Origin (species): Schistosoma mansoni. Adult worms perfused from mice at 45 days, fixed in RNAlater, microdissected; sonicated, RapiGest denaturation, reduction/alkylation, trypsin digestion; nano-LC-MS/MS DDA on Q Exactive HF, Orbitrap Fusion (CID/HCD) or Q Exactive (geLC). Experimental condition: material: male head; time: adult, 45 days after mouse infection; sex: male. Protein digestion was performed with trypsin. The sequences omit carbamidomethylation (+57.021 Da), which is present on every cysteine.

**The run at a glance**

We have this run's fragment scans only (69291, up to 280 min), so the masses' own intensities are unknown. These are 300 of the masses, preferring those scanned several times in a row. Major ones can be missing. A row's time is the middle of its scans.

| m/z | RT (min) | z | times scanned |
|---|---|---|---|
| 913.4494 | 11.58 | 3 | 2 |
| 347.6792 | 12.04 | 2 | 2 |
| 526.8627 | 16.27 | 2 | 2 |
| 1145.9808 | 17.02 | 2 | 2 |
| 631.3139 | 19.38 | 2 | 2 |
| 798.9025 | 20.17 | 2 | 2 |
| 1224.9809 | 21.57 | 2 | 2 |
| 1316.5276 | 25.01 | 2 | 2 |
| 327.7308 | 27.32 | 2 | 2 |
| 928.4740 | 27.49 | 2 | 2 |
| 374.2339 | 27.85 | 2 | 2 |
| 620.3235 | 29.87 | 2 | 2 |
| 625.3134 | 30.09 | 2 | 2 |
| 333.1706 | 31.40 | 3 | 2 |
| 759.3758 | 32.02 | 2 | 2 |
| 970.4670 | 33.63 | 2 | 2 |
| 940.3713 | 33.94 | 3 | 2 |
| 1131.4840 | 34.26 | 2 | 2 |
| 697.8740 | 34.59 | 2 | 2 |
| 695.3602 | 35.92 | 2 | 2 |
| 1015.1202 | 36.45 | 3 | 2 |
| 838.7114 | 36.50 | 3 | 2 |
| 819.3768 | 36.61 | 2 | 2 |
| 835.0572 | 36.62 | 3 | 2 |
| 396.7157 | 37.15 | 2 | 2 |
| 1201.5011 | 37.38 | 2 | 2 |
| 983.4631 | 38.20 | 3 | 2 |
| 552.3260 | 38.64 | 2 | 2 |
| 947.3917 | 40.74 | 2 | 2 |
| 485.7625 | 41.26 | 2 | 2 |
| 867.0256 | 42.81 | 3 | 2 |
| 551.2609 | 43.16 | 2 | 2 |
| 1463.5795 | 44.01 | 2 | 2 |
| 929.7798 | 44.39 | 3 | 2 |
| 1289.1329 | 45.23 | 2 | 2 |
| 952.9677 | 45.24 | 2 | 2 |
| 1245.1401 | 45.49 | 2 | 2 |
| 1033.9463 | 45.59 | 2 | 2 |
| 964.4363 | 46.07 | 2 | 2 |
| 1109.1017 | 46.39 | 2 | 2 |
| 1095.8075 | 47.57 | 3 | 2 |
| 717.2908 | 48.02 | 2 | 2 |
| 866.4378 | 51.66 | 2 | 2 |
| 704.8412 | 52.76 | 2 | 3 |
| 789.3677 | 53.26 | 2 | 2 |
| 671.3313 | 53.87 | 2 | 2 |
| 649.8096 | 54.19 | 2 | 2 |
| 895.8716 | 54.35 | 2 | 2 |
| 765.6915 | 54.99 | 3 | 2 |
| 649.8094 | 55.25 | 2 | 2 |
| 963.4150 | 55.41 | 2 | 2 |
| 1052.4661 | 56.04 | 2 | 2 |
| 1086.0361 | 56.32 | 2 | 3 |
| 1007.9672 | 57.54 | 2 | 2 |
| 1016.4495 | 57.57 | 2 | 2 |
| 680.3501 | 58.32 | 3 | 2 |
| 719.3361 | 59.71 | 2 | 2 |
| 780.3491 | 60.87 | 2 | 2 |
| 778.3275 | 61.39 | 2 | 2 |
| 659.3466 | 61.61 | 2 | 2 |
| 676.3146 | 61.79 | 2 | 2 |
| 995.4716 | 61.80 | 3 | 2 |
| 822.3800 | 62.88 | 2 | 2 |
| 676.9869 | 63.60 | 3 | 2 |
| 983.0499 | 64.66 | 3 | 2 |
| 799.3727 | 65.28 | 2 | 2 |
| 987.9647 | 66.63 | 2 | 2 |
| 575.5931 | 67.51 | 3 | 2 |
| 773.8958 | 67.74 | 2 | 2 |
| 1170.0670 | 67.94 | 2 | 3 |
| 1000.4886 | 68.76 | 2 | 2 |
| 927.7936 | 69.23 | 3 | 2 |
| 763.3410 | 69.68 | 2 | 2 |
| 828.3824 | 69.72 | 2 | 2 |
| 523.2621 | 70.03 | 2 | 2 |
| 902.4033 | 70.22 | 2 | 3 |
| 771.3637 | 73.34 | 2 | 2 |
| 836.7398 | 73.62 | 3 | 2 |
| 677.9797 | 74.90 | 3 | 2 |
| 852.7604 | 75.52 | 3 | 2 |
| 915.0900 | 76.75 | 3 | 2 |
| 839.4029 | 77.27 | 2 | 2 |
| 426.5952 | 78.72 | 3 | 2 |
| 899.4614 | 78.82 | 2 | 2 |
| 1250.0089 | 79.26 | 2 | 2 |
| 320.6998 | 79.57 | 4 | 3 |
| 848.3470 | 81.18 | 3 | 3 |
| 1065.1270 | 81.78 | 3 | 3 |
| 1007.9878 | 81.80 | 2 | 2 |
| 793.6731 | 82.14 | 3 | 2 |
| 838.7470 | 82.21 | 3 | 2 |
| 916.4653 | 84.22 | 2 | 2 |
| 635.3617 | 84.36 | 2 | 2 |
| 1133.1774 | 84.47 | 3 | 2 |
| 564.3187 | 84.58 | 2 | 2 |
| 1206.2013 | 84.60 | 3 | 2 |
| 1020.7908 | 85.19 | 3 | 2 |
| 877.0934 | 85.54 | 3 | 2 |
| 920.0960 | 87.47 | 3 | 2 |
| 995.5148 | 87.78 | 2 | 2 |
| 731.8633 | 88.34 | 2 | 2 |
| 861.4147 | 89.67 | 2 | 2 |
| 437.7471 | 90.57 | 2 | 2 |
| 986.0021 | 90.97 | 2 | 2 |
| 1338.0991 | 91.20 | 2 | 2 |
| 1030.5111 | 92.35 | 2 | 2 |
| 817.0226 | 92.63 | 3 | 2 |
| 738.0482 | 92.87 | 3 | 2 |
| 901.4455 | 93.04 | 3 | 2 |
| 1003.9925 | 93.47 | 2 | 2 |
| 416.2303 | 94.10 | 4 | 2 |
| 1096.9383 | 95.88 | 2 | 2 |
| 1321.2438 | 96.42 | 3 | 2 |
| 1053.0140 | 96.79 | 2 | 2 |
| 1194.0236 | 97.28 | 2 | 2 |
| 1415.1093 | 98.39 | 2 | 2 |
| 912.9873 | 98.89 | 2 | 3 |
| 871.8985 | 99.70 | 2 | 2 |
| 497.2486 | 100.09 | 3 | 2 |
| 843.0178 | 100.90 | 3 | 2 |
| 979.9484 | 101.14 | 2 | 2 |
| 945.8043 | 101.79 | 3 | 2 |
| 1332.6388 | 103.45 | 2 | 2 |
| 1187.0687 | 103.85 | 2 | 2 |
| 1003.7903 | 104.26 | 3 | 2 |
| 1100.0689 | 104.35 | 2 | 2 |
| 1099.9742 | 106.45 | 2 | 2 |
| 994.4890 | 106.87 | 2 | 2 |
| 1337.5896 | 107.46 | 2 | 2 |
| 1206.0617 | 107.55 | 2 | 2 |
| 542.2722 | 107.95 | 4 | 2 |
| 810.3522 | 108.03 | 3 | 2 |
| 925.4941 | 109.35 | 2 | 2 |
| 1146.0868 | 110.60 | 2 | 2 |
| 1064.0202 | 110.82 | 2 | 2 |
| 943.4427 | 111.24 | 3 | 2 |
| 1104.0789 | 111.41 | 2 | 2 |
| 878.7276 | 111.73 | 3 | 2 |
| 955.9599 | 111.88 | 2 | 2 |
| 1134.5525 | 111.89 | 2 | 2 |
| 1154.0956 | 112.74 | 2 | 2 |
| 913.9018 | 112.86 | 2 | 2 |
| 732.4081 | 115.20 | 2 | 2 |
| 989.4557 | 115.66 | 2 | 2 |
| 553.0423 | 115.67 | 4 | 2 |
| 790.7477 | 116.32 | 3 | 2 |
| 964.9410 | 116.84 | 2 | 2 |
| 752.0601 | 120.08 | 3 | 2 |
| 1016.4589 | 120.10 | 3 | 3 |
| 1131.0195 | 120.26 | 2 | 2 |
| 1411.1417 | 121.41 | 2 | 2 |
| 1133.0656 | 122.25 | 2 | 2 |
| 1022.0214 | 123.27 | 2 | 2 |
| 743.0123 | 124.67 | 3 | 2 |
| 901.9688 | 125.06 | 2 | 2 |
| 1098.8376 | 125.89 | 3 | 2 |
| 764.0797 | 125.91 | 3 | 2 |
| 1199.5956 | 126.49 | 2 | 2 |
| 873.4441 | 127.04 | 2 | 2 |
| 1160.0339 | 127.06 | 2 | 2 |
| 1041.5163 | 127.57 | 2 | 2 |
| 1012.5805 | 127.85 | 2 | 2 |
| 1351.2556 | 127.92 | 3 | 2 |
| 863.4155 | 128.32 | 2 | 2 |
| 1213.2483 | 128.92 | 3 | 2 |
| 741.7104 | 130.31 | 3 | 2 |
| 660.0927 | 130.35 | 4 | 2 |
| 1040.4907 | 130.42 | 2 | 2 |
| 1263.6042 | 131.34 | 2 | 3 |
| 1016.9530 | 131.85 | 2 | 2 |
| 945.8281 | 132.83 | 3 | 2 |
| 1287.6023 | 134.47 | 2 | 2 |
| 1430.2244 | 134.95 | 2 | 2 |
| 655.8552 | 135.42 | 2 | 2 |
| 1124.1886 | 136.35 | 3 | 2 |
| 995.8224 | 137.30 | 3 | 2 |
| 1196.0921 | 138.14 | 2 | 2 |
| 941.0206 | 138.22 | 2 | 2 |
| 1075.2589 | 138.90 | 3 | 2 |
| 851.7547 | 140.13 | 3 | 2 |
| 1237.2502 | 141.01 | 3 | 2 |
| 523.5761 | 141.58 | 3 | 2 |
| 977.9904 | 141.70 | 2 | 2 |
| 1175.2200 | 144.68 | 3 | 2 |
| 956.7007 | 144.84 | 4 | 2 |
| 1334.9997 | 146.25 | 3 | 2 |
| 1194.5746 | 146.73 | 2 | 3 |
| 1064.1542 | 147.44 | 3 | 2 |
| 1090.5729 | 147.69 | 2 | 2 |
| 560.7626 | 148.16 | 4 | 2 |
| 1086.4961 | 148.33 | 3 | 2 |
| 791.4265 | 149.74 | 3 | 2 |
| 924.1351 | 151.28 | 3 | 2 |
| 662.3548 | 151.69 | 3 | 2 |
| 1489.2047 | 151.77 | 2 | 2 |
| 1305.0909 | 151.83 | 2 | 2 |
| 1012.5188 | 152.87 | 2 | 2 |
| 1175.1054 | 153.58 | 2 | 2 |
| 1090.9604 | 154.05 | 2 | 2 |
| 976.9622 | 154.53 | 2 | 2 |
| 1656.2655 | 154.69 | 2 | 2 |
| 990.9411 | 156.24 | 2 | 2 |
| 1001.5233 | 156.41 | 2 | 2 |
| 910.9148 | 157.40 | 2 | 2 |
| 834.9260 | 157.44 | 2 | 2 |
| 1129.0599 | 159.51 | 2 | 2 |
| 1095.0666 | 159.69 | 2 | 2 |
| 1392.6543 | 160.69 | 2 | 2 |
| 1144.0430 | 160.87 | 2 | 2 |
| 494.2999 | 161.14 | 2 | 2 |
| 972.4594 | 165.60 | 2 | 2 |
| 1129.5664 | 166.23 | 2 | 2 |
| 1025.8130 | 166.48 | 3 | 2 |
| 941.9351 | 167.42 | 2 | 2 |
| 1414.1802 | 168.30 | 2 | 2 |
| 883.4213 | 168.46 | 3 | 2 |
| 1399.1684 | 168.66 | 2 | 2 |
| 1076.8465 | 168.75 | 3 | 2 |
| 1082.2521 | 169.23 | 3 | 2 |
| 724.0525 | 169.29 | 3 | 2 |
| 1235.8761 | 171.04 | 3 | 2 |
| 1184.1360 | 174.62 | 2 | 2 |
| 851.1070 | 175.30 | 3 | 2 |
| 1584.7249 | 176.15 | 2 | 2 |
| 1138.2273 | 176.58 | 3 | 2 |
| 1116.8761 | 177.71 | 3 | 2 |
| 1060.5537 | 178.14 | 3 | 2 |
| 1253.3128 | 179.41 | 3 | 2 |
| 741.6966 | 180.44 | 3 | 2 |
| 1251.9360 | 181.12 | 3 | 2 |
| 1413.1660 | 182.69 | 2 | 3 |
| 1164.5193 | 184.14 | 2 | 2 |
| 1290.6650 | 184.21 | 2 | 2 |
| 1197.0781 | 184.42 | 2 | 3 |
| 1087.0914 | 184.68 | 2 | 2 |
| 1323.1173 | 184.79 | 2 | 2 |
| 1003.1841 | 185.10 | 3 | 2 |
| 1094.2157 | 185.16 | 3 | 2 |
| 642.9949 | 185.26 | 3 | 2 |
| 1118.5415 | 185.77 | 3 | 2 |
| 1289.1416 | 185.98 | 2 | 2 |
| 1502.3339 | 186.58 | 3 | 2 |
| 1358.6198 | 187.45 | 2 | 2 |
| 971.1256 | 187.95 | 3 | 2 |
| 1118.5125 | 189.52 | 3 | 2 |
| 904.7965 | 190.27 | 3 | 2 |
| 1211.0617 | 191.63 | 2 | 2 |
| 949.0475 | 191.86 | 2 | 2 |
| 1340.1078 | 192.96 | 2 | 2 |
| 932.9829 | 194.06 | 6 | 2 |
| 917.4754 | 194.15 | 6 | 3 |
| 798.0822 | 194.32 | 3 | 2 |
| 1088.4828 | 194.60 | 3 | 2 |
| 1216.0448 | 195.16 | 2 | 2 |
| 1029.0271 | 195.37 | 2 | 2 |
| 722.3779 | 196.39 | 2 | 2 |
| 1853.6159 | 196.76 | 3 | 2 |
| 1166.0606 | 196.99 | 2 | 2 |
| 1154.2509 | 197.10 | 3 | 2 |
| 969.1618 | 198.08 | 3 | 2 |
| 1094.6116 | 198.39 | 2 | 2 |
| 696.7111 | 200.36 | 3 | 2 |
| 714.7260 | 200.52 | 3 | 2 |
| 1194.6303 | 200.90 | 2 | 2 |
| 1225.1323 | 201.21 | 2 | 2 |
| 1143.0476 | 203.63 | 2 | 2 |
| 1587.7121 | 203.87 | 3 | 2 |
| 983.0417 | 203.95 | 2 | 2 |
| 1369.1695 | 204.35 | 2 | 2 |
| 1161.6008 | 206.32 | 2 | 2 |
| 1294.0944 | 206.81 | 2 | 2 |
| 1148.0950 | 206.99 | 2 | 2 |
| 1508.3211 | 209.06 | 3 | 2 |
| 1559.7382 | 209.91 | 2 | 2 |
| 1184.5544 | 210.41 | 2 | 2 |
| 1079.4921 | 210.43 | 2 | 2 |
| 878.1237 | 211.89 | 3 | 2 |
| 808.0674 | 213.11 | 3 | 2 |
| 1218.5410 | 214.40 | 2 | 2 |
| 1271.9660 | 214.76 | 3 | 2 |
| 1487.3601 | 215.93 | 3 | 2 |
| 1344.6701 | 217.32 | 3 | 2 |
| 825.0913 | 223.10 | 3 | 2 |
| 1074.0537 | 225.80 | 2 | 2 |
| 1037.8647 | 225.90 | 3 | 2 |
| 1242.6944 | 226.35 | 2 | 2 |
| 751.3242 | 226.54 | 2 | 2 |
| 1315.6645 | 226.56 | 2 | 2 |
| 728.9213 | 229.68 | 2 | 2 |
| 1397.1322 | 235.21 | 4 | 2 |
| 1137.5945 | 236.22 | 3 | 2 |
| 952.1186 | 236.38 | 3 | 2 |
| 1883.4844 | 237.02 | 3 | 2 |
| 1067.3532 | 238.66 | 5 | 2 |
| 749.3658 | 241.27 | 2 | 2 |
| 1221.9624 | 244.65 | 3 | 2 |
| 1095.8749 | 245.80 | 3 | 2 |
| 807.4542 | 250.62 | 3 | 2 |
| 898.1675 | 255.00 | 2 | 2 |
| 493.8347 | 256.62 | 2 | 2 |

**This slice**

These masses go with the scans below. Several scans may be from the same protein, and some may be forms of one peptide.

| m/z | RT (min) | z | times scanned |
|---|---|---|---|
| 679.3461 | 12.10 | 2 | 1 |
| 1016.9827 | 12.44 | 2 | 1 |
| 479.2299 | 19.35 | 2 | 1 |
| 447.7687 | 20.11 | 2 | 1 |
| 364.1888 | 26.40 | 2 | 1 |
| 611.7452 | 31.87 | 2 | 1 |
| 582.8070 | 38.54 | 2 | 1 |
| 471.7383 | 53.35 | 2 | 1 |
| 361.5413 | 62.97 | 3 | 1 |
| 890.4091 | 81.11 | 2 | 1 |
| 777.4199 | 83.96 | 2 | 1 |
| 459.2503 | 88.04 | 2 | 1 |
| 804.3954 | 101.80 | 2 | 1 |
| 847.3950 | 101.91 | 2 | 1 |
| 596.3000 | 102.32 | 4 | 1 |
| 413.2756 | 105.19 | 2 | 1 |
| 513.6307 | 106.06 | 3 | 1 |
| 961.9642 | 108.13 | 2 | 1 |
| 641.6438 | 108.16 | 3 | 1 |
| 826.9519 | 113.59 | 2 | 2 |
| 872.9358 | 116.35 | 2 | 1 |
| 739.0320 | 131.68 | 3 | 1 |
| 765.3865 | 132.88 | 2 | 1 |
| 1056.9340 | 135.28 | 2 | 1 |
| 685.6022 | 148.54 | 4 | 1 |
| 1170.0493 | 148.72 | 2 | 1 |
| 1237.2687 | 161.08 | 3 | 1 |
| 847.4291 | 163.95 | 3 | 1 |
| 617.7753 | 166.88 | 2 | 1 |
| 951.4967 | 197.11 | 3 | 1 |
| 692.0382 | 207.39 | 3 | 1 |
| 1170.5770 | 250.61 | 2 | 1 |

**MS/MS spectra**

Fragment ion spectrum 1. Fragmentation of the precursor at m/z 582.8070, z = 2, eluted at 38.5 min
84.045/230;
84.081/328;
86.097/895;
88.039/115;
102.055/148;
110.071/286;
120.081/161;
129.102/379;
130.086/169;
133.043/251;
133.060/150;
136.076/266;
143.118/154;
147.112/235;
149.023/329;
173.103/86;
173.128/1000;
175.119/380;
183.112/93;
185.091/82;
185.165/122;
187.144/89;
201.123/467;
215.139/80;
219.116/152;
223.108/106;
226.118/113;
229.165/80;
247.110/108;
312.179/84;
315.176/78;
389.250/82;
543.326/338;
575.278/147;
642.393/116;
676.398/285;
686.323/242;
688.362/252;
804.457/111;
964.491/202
Fragment assignments:
mz,ion
84.045,immonium Q-NH3
86.097,immonium L/I
133.043,immonium C(cam)
173.128,a2
175.119,y1
183.112,b2-H2O
201.123,b2
389.250,y3
676.398,y6
804.457,y7
964.491,y8
Proposed peptide: SLCQSTVITR
Match confidence: 99%

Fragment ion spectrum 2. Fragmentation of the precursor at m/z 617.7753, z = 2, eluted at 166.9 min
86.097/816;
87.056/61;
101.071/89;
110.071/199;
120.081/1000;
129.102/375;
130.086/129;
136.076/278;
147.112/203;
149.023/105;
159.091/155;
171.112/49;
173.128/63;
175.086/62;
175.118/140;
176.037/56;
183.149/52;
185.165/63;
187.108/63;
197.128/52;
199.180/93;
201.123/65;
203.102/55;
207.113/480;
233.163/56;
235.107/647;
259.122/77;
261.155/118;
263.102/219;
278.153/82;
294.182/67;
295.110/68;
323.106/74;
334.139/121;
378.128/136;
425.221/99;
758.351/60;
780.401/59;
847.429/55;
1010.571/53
Fragment assignments:
mz,ion
120.081,immonium F
129.102,y1-H2O
130.086,y1-NH3
147.112,y1
235.107,a2
263.102,b2
278.153,y2
334.139,internal AFD
378.128,b3
425.221,y3
758.351,y6
Proposed peptide: DFDVAFDFMK
Match confidence: 99%

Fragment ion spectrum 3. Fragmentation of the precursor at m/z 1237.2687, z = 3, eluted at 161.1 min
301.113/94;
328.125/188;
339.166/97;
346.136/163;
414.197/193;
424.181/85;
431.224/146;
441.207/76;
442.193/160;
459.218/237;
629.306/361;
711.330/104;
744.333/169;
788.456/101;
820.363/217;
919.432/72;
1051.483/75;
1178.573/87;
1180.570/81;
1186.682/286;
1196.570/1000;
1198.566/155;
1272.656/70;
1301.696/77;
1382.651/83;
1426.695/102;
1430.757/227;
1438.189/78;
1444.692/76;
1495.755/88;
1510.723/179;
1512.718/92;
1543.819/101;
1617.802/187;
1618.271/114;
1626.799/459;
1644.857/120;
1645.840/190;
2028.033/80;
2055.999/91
Fragment assignments:
mz,ion
328.125,b4-H2O
346.136,b4
431.224,a5
441.207,b5-H2O
442.193,b5-NH3
459.218,b5
629.306,y5
744.333,y6
1196.570,y10
1495.755,b15
1510.723,y13
Proposed peptide: SGSNLPSVTNPDGLREDTIFVSNLPQNIDHDVMK
Match confidence: 60%

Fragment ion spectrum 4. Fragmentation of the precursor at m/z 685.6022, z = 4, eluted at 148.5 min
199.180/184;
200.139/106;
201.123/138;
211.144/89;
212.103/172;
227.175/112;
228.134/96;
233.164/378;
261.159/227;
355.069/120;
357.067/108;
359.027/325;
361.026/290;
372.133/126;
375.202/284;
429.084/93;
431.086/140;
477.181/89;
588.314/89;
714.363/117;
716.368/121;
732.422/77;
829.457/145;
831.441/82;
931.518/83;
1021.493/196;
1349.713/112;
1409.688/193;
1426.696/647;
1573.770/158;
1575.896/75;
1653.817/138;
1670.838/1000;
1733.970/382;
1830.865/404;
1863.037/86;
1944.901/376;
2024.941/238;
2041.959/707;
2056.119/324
Fragment assignments:
mz,ion
200.139,internal LN-CO
211.144,internal LP
212.103,internal PN
228.134,internal LN
233.164,a2
261.159,b2
372.133,internal PNC
375.202,b3
1021.493,y16^2
1409.688,y11-NH3
1573.770,y12
1653.817,y13-NH3
1670.838,y13
1830.865,y14
1944.901,y15
2024.941,y16-NH3
2041.959,y16
Proposed peptide: FLNLPIPNCPFPHVNEYNELRR
Match confidence: 90%

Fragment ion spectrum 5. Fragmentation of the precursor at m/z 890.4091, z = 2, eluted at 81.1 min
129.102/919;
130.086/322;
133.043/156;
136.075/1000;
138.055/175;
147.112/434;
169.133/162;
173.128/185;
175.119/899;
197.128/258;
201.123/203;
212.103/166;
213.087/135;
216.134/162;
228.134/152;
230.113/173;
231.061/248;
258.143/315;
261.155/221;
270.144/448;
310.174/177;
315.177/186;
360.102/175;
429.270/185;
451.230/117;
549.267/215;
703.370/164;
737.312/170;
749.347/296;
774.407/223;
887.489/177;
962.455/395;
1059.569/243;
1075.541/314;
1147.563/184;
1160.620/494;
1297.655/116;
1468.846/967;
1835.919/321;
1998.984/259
Fragment assignments:
mz,ion
129.102,y1-H2O
130.086,y1-NH3
133.043,immonium C(cam)
147.112,y1
231.061,b2
258.143,y2-H2O
360.102,b3
549.267,y4
749.347,y6
962.455,y8
1075.541,y9
Proposed peptide: DDEESKLNVAECLEK as its M+1 isotope
Match confidence: 99%

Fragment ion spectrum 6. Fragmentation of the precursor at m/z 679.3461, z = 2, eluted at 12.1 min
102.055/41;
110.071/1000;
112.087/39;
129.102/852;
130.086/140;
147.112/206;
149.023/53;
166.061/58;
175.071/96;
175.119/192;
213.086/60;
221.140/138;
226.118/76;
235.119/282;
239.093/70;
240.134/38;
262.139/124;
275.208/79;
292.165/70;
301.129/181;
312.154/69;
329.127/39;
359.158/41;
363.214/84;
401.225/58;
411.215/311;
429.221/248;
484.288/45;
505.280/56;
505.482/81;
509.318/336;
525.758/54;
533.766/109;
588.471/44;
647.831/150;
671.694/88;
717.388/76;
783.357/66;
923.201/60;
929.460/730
Fragment assignments:
mz,ion
110.071,immonium H
129.102,y1-H2O
130.086,y1-NH3
147.112,y1
213.086,internal PD
235.119,internal HP
262.139,y2
292.165,b2
301.129,internal YH
312.154,internal PDV
359.158,y3-NH3
401.225,a3
411.215,b3-H2O
429.221,b3
533.766,y9^2
717.388,y6
929.460,y8
Proposed peptide: KYHPDVNKNDK
Match confidence: 99%

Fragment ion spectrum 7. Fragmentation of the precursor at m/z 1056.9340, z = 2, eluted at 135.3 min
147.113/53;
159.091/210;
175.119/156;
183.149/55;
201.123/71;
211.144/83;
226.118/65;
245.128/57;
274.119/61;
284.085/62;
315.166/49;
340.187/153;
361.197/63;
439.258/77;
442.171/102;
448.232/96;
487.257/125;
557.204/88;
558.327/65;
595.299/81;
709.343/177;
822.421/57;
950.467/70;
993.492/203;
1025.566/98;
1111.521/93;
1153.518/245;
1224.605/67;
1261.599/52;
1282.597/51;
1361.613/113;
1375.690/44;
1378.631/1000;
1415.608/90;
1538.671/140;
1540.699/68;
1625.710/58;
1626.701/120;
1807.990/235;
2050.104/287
Fragment assignments:
mz,ion
159.091,immonium W
175.119,y1
226.118,internal PQ
274.119,internal WS
284.085,b3-H2O
361.197,y2
448.232,y3
557.204,b5-H2O
595.299,y4
709.343,y5
822.421,y6
993.492,y8
1153.518,y9
1361.613,y11-NH3
1378.631,y11
1538.671,y12
1625.710,y13
Proposed peptide: EGDWSCPQCGNINFSWR
Match confidence: 99%

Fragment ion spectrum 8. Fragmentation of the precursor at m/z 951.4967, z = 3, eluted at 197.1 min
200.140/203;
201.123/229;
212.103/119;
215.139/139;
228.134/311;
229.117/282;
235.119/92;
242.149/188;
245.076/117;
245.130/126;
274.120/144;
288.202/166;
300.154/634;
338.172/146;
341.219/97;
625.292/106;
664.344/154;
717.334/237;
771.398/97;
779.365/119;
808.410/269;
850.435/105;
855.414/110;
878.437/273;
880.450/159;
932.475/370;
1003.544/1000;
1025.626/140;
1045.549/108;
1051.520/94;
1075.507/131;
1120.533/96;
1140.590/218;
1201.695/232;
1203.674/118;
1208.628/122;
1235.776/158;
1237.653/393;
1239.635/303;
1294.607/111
Fragment assignments:
mz,ion
300.154,b3
341.219,internal NLL
771.398,b7
1003.544,y9
1140.590,y10
1208.628,b11-H2O
1237.653,y11
Proposed peptide: ALDLMNLLQVDEIFPHPTNIQTTTK
Match confidence: 60%

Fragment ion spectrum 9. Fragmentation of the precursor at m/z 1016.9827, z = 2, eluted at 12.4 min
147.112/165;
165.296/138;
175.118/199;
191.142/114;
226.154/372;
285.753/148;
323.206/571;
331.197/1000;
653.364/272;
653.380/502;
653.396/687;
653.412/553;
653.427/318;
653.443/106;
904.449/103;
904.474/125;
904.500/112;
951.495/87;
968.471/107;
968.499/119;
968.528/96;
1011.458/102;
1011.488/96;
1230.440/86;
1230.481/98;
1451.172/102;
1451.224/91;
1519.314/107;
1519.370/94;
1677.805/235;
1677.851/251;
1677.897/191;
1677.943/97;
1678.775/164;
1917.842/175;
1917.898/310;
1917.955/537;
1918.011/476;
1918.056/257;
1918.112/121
Fragment assignments: no assignments
Proposed peptide: no reliable match

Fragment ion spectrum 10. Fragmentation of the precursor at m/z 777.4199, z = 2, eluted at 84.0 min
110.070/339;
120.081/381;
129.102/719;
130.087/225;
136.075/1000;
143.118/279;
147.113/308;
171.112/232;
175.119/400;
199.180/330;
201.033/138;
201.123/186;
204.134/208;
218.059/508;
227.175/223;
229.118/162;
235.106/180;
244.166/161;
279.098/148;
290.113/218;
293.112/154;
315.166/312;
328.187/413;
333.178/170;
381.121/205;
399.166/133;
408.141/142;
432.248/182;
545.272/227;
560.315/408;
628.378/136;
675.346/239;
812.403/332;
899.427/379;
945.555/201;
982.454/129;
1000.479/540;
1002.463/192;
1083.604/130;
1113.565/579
Fragment assignments:
mz,ion
110.070,immonium H
175.119,y1
315.166,internal GGLS
328.187,b3
560.315,y6
675.346,y7
812.403,y8
899.427,y9
1000.479,y10
1113.565,y11
Proposed peptide: VDILLTSHDAGGLSR
Match confidence: 99%

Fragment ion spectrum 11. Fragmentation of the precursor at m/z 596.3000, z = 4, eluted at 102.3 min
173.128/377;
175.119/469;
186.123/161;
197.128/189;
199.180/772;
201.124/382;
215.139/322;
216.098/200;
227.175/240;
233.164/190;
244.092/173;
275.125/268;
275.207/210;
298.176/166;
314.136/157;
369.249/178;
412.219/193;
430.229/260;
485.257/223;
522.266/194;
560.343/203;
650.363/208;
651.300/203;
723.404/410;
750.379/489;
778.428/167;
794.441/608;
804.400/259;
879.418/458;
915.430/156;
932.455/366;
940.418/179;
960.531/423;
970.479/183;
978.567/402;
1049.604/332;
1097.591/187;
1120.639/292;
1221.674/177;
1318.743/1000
Fragment assignments:
mz,ion
175.119,y1
275.125,b2
960.531,y8
1097.591,y9
Proposed peptide: HHTIQTEQYFHSQVMNIIR
Match confidence: 60%

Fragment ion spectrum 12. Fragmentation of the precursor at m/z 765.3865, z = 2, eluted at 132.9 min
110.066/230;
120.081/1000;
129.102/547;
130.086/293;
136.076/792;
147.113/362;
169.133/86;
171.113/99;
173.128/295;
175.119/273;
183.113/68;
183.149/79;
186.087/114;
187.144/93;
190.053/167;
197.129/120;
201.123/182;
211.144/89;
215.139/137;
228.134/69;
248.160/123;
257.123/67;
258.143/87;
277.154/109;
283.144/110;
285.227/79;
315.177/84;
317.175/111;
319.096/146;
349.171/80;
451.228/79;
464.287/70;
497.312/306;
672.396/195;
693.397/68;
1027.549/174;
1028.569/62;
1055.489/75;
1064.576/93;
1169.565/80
Fragment assignments:
mz,ion
175.119,y1
190.053,b1
319.096,b2
1027.549,y9
Proposed peptide: (+42.01)-M(+15.99)ELAPQDLITQGR
Match confidence: 60%
Other possibilities: YLECSALTQFGLK [15%]

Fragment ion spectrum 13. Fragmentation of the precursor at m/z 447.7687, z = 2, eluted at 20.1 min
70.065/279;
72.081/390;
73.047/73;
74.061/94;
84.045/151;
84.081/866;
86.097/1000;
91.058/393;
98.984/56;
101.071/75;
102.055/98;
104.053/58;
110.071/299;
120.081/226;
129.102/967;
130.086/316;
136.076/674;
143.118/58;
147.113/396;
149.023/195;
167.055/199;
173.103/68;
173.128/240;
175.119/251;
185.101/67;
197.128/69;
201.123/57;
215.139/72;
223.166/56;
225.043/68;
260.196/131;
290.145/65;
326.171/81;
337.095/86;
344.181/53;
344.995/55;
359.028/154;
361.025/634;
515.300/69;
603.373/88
Fragment assignments:
mz,ion
74.061,immonium T
84.045,immonium E-H2O
84.081,immonium K-NH3
86.097,immonium L/I
102.055,immonium E
129.102,y1-H2O
130.086,y1-NH3
136.076,immonium Y
147.113,y1
260.196,y2
326.171,internal ETI-H2O
344.181,internal ETI
603.373,y5
Proposed peptide: YKETIIK
Match confidence: 95%

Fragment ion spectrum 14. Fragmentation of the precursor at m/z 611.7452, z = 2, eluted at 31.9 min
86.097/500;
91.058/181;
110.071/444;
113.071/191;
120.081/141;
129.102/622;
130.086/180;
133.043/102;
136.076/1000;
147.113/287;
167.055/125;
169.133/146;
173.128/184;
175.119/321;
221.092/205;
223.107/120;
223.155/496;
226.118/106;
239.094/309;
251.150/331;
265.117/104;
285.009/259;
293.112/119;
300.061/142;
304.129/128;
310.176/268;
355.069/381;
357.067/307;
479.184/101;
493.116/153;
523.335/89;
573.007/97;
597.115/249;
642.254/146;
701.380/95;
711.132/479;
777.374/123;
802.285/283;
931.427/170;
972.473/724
Fragment assignments:
mz,ion
129.102,y1-H2O
130.086,y1-NH3
133.043,immonium C(cam)
136.076,immonium Y
147.113,y1
221.092,b2
304.129,b3-H2O
310.176,y2
493.116,internal CGCD
642.254,y5
802.285,y6
Proposed peptide: YGTVCGCDYK
Match confidence: 99%

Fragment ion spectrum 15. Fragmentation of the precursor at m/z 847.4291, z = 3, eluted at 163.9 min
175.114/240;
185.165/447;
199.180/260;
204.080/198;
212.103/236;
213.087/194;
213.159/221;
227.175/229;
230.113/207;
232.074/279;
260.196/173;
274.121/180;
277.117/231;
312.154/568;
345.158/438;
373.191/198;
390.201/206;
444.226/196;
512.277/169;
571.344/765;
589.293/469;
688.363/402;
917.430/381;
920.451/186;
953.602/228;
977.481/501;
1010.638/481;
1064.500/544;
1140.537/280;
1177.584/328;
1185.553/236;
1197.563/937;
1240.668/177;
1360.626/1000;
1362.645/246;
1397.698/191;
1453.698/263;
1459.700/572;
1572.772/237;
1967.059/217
Fragment assignments:
mz,ion
212.103,b3-H2O
230.113,b3
312.154,internal PVD
920.451,y8
977.481,y9
1140.537,y10
1197.563,y11
1360.626,y12
1459.700,y13
1572.772,y14
Proposed peptide: AASLNPVDSLLVYGYGSSSFHSLR
Match confidence: 90%

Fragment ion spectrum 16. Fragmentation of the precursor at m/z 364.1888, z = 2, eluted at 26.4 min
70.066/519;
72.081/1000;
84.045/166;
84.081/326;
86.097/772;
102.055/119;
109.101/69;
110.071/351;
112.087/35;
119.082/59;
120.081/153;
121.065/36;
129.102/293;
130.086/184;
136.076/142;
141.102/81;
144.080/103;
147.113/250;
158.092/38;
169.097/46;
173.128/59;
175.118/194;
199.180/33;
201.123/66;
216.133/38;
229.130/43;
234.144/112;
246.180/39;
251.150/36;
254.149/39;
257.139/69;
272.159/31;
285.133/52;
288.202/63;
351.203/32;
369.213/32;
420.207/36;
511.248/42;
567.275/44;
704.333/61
Fragment assignments: no assignments
Proposed peptide: unassigned

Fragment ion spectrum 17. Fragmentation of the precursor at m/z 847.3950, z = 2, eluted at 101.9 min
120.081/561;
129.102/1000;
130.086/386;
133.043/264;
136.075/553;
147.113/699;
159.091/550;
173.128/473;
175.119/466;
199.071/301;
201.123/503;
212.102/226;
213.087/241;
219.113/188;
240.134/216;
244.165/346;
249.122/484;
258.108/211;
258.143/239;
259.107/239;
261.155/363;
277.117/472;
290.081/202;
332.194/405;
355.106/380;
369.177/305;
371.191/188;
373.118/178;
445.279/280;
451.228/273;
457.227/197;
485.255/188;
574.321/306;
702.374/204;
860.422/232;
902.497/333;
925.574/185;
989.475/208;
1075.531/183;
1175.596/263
Fragment assignments:
mz,ion
129.102,y1-H2O
130.086,y1-NH3
133.043,immonium C(cam)
147.113,y1
159.091,immonium W
212.102,b2-H2O
213.087,b2-NH3
261.155,y2
332.194,y3
371.191,internal LQE
373.118,b3-NH3
445.279,y4
574.321,y5
702.374,y6
902.497,y8
1175.596,y10
Proposed peptide: QTCESWSLQELANK
Match confidence: 99%

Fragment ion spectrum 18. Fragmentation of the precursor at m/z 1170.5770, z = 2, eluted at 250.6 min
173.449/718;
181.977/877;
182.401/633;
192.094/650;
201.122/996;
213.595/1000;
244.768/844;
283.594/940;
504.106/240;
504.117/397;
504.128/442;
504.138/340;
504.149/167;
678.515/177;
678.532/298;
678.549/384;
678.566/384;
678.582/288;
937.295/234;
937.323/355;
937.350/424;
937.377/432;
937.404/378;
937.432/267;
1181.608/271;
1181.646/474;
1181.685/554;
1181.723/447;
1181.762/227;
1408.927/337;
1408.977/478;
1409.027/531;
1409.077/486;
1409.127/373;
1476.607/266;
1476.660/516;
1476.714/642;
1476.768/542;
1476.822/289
Fragment assignments:
mz,ion
1181.608,y10
1476.660,b11
Proposed peptide: EYQLYYWIETSDFVEVKK
Match confidence: 45%
Other possibilities: LLITSENAALKQCQMDFDSR [15%]

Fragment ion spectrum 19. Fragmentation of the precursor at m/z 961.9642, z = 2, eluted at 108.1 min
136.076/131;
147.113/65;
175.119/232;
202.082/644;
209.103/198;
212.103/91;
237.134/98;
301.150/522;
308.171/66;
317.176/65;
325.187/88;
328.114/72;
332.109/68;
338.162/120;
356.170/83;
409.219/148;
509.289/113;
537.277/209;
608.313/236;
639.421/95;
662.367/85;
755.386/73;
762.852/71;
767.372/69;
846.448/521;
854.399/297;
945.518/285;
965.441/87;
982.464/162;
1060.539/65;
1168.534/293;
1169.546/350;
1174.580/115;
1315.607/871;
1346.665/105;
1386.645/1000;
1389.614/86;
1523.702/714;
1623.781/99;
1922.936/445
Fragment assignments:
mz,ion
136.076,immonium Y
175.119,y1
202.082,b2
209.103,internal HA
237.134,internal VH
301.150,b3
308.171,internal VHA
356.170,internal HAF
409.219,y3
537.277,b5
608.313,b6
755.386,b7
767.372,y7
854.399,y8
982.464,y9
1168.534,y10
1169.546,y10 M+1
1315.607,y11
1386.645,y12
1523.702,y13
Proposed peptide: SNVVHAFWQSASAEYAR
Match confidence: 99%

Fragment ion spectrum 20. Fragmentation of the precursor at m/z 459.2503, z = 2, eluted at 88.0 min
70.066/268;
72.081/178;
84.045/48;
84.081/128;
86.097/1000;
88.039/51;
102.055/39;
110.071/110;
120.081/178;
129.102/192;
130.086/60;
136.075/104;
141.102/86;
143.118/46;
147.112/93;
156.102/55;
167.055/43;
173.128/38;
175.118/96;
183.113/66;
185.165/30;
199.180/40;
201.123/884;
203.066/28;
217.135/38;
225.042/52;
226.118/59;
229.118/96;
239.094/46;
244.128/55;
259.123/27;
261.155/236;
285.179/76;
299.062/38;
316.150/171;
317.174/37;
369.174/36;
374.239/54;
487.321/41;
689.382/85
Fragment assignments:
mz,ion
84.081,immonium K-NH3
86.097,immonium L/I
88.039,a1
129.102,y1-H2O
130.086,y1-NH3
147.112,y1
201.123,a2
203.066,internal SD
229.118,b2
244.128,y2-NH3
261.155,y2
316.150,b3
374.239,y3
487.321,y4
689.382,y6
Proposed peptide: DLSDLINK
Match confidence: 99%

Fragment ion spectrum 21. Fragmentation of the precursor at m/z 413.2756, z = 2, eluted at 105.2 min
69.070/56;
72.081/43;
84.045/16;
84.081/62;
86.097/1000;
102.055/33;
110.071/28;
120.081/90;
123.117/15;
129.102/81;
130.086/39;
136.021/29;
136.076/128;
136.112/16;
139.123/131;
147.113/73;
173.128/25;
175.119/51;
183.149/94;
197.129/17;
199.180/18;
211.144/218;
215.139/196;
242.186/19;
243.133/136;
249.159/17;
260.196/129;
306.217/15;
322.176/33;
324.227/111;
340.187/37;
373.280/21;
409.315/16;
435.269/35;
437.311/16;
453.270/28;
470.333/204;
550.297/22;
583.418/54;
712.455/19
Fragment assignments:
mz,ion
84.045,immonium E-H2O
84.081,immonium K-NH3
86.097,immonium L/I
102.055,immonium E
129.102,y1-H2O
130.086,y1-NH3
147.113,y1
183.149,internal LP-CO
211.144,internal LP
215.139,a2
242.186,y2-H2O
243.133,b2
260.196,y2
322.176,internal ELP-H2O
324.227,internal LPL
340.187,internal ELP
373.280,y3
437.311,internal LPLL
453.270,b4
470.333,y4
583.418,y5
712.455,y6
Proposed peptide: IELPLLK
Match confidence: 99%

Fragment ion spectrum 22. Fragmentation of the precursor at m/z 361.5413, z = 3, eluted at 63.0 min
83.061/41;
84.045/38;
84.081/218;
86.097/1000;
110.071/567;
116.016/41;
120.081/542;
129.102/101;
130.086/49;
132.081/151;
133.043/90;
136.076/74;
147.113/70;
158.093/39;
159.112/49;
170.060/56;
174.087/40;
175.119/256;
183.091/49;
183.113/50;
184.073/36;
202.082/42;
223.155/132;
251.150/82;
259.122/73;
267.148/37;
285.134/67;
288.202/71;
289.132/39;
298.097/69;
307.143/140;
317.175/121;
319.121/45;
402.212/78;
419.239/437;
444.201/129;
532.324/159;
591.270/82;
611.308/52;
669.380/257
Fragment assignments:
mz,ion
86.097,immonium L/I
110.071,immonium H
120.081,immonium F
158.093,y1-NH3
174.087,internal NS-CO
175.119,y1
184.073,internal NS-H2O
202.082,internal NS
223.155,internal HI-CO
251.150,internal HI
267.148,b5-H2O^2
402.212,y3-NH3
419.239,y3
532.324,y4
669.380,y5
Proposed peptide: LNSVHIPFR
Match confidence: 98%

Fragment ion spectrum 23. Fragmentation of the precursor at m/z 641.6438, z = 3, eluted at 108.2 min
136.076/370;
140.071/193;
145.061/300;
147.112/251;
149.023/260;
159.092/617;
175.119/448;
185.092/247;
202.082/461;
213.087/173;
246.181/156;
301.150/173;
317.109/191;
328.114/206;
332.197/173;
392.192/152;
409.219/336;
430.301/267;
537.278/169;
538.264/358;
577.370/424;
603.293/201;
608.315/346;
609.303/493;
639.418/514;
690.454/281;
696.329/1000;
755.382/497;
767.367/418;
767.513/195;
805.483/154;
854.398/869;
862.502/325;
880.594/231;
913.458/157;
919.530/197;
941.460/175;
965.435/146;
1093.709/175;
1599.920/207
The same neutral mass as scan 19, at another charge and at about the same time. The peaks in common include scan 19's b3, b5, b6, b7, y1, y3, y7 and y8.
Fragment assignments:
mz,ion
136.076,immonium Y
159.092,immonium W
175.119,y1
202.082,b2
301.150,b3
392.192,y3-NH3
409.219,y3
537.278,b5
538.264,y4
608.315,b6
609.303,y5
696.329,y6
755.382,b7
767.367,y7
854.398,y8
941.460,b8
965.435,y9-NH3
Proposed peptide: SNVVHAFWQSASAEYAR
Match confidence: 99%

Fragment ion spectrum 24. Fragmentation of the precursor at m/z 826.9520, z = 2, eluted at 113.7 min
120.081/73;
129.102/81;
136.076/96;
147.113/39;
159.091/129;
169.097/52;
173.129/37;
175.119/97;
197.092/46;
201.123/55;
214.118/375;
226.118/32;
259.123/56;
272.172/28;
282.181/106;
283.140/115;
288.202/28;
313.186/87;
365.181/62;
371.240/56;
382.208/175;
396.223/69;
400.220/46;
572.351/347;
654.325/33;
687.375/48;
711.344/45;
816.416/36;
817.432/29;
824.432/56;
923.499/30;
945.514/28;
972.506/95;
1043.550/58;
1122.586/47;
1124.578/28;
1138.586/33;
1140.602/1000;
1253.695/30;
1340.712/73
Fragment assignments:
mz,ion
169.097,internal PA
173.129,internal SI-CO
175.119,y1
197.092,b2-NH3
201.123,internal SI
214.118,b2
226.118,internal PAG
282.181,internal IPA
288.202,y2
313.186,b3
382.208,b4-H2O
400.220,b4
572.351,y5
687.375,y6
816.416,y7
972.506,y9
1043.550,y10
1122.586,y11-H2O
1138.586,b12
1140.602,y11
1253.695,y12
1340.712,y13
Proposed peptide: VNVSIPAGVEDGQVLR
Match confidence: 99%

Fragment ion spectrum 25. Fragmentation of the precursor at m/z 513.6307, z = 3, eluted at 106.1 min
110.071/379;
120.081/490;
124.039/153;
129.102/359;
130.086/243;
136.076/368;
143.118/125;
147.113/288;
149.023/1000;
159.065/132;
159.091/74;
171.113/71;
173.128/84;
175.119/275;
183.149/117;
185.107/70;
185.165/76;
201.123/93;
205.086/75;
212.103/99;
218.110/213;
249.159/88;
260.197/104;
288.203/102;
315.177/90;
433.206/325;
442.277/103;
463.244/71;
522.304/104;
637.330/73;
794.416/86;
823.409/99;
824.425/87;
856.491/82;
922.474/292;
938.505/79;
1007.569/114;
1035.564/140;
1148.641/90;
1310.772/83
Fragment assignments:
mz,ion
129.102,y1-H2O
130.086,y1-NH3
147.113,y1
260.197,y2
1310.772,y11
Proposed peptide: MPNITRPDQLLIK
Match confidence: 90%

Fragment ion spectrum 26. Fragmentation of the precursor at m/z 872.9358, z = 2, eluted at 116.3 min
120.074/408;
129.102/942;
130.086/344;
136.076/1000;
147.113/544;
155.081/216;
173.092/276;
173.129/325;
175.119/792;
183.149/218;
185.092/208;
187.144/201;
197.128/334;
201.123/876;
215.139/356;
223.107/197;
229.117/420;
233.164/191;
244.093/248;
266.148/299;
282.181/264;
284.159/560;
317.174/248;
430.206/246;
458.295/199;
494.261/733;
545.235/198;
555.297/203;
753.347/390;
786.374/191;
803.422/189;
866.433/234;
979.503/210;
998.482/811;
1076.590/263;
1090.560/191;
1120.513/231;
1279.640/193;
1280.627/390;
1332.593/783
Fragment assignments:
mz,ion
173.129,a2
175.119,y1
201.123,b2
282.181,b3-H2O
803.422,y7
1120.513,y10
1332.593,y12
Proposed peptide: ISVIPDDSDAISEEVR
Match confidence: 90%
Other possibilities: LTSYPGFQDQLPSYK as its M+1 isotope [5%]

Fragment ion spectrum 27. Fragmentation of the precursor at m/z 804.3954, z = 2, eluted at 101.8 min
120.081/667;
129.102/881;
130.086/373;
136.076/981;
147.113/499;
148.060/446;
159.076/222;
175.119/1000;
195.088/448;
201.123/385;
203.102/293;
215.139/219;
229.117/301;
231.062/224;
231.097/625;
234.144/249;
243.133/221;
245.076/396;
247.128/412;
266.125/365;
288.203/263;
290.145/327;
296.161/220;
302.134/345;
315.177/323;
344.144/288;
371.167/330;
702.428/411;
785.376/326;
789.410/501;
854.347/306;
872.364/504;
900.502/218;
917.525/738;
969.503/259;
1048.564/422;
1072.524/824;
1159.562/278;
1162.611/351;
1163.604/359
Fragment assignments:
mz,ion
120.081,immonium F
159.076,b2
175.119,y1
288.203,y2
702.428,y6
900.502,y8-NH3
917.525,y8
1048.564,y9
1162.611,y10
Proposed peptide: GTGTENMNTGPFLLR
Match confidence: 99%

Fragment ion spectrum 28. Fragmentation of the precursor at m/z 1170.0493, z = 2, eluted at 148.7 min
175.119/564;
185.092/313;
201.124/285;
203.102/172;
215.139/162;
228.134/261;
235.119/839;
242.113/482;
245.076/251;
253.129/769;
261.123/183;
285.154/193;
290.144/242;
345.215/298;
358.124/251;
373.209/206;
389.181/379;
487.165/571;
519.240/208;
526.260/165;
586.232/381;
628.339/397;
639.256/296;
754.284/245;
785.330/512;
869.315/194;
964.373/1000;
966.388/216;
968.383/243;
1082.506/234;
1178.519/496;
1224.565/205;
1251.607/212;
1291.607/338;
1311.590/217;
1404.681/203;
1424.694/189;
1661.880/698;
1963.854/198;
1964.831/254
Fragment assignments:
mz,ion
175.119,y1
228.134,b2
285.154,b3
290.144,y2
964.373,y9
1178.519,y11
1291.607,y12
1404.681,y13
Proposed peptide: VQGIYENMLITIPAGSCSDDR
Match confidence: 90%

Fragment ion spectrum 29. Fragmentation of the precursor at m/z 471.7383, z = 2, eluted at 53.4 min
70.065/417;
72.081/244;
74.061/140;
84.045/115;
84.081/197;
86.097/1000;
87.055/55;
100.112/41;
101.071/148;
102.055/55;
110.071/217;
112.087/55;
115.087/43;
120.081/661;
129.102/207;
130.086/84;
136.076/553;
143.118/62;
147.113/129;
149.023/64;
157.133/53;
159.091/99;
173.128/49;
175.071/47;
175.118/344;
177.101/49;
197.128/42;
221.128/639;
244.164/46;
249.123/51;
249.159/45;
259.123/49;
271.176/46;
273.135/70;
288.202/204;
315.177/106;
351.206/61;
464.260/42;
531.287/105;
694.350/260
Fragment assignments: no assignments
Proposed peptide: unassigned

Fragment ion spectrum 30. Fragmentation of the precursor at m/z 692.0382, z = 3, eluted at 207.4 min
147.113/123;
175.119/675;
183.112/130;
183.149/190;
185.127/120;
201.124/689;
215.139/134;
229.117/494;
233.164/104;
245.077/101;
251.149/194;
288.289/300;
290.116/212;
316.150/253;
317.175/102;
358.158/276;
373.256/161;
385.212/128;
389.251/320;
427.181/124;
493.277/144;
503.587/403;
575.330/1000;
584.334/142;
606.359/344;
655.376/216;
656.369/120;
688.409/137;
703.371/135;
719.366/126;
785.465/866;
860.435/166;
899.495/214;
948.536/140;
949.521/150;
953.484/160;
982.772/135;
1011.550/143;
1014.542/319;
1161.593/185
Fragment assignments: no assignments
Proposed peptide: unidentified

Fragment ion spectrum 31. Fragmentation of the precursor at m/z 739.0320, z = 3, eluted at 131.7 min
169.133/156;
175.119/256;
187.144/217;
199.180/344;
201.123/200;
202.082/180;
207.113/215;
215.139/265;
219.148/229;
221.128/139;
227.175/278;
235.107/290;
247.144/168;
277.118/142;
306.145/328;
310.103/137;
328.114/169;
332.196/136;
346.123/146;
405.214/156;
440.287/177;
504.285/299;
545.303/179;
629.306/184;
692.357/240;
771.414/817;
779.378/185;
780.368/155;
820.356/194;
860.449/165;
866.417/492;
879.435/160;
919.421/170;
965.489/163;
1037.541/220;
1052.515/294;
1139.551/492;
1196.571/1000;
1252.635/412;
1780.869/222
Fragment assignments:
mz,ion
328.114,b3-H2O
346.123,b3
629.306,y5
1196.571,y10
Proposed peptide: EDTIFVSNLPQNIDHDVMK
Match confidence: 60%

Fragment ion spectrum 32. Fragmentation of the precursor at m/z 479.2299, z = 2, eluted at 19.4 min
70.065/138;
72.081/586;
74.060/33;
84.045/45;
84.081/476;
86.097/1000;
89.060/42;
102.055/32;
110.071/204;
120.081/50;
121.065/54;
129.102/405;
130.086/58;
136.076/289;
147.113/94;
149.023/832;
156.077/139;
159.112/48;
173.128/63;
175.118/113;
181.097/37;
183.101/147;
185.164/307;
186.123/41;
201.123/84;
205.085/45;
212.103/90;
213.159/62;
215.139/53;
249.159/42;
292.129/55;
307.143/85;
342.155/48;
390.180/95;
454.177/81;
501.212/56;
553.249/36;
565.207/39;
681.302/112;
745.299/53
Fragment assignments:
mz,ion
72.081,immonium V
84.045,immonium Q-NH3
84.081,immonium K-NH3
86.097,immonium L/I
129.102,y1-H2O
130.086,y1-NH3
136.076,immonium Y
147.113,y1
185.164,a2
213.159,b2
292.129,internal YQ
307.143,y2
390.180,y3-CH4SO
454.177,y3
565.207,y4-NH3
681.302,y5-CH4SO
745.299,y5
Proposed peptide: VLYQM(+15.99)CK
Match confidence: 99%

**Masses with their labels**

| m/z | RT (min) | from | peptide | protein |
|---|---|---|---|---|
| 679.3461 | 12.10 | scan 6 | KYHPDVNKNDK | DNAj homolog subfamily A member, putative (A0A5K4EIH9) |
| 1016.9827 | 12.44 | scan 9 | unknown | - |
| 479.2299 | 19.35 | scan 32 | VLYQM(+15.99)CK | Saposin B-type domain-containing protein (G4VHH1) |
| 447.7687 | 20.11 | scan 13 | YKETIIK | Saposin B-type domain-containing protein (G4VHH1) |
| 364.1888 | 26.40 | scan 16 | unknown | - |
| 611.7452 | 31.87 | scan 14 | YGTVCGCDYK | SARC (Q32TF5) |
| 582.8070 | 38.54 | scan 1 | SLCQSTVITR | GPI-anchor transamidase (A0A3Q0KCB3) |
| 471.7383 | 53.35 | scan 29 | unknown | - |
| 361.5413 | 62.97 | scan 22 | LNSVHIPFR | SARC (Q32TF5) |
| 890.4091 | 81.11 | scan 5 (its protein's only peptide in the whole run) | DDEESKLNVAECLEK as its M+1 isotope | Putative nuclear autoantigenic sperm protein (Nasp) (G4VNL6) (rests on one peptide) |
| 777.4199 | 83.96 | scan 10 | VDILLTSHDAGGLSR | 4a-hydroxytetrahydrobiopterin dehydratase (G4VKX2) |
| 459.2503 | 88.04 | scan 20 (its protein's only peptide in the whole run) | DLSDLINK | Hypotheticial protein (A0A5K4F7B5) (rests on one peptide) |
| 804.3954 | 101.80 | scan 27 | GTGTENMNTGPFLLR | DNAj homolog subfamily A member, putative (A0A5K4EIH9) |
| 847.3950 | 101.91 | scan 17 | QTCESWSLQELANK | SARC (Q32TF5) |
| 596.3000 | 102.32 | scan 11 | HHTIQTEQYFHSQVMNIIR (uncertain) | SARC (Q32TF5), if the peptide is right |
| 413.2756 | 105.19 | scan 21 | IELPLLK | SARC (Q32TF5) |
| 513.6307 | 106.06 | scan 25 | MPNITRPDQLLIK | Zinc binding dehydrogenase, putative (G4LZ82) |
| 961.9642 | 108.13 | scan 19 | SNVVHAFWQSASAEYAR | SARC (Q32TF5) |
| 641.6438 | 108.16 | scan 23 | SNVVHAFWQSASAEYAR | SARC (Q32TF5) |
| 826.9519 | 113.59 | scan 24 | VNVSIPAGVEDGQVLR | DNAj homolog subfamily A member, putative (A0A5K4EIH9) |
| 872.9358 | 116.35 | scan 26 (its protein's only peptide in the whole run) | ISVIPDDSDAISEEVR | FAD synthase (A0AA51N0W8) (rests on one peptide) |
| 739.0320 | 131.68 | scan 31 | EDTIFVSNLPQNIDHDVMK (uncertain) | Fusion; RNA binding protein, putative (G4LVS7), if the peptide is right |
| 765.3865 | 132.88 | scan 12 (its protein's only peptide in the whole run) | (+42.01)-M(+15.99)ELAPQDLITQGR (uncertain) | Putative nuclear autoantigenic sperm protein (Nasp) (G4VNL6), if the peptide is right (rests on one peptide) |
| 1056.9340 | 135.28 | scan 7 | EGDWSCPQCGNINFSWR | Fusion; RNA binding protein, putative (G4LVS7) |
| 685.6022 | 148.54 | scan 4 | FLNLPIPNCPFPHVNEYNELRR | Sulfotransfer_1 domain-containing protein (A0A5K4FC95) |
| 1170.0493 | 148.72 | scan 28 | VQGIYENMLITIPAGSCSDDR | DNAj homolog subfamily A member, putative (A0A5K4EIH9) |
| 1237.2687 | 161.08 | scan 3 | SGSNLPSVTNPDGLREDTIFVSNLPQNIDHDVMK (uncertain) | Fusion; RNA binding protein, putative (G4LVS7), if the peptide is right |
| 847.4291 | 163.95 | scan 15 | AASLNPVDSLLVYGYGSSSFHSLR | Zinc binding dehydrogenase, putative (G4LZ82) |
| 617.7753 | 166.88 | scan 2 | DFDVAFDFMK | 4a-hydroxytetrahydrobiopterin dehydratase (G4VKX2) |
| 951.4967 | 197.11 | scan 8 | ALDLMNLLQVDEIFPHPTNIQTTTK (uncertain) | Zinc binding dehydrogenase, putative (G4LZ82), if the peptide is right |
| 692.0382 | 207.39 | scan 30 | unknown | - |
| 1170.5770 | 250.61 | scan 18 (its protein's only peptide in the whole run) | EYQLYYWIETSDFVEVKK (only a guess) | Ig-like domain-containing protein (A0A3Q0KSX7), if the peptide is right (rests on one peptide) |

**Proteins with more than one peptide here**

- Scans 2 and 10: 2 peptides of 4a-hydroxytetrahydrobiopterin dehydratase (G4VKX2). These scans cover residues 71-80 and 102-116 of its 135 residues.
- Scans 6, 24, 27 and 28: 4 peptides of DNAj homolog subfamily A member, putative (A0A5K4EIH9). These scans cover residues 62-72, 210-224, 256-271 and 322-342 of its 468 residues.
- Scans 13 and 32: 2 peptides of Saposin B-type domain-containing protein (G4VHH1). These scans cover residues 66-72 and 145-151 of its 180 residues.
- Scans 14, 17, 19, 21, 22 and 23: 5 peptides of SARC (Q32TF5). These scans cover residues 148-174, 201-207 and 229-251 of its 303 residues. Scan 11 may belong here too.
- Scans 15 and 25: 2 peptides of Zinc binding dehydrogenase, putative (G4LZ82). These scans cover residues 37-49 and 52-75 of its 434 residues. Scan 8 may belong here too.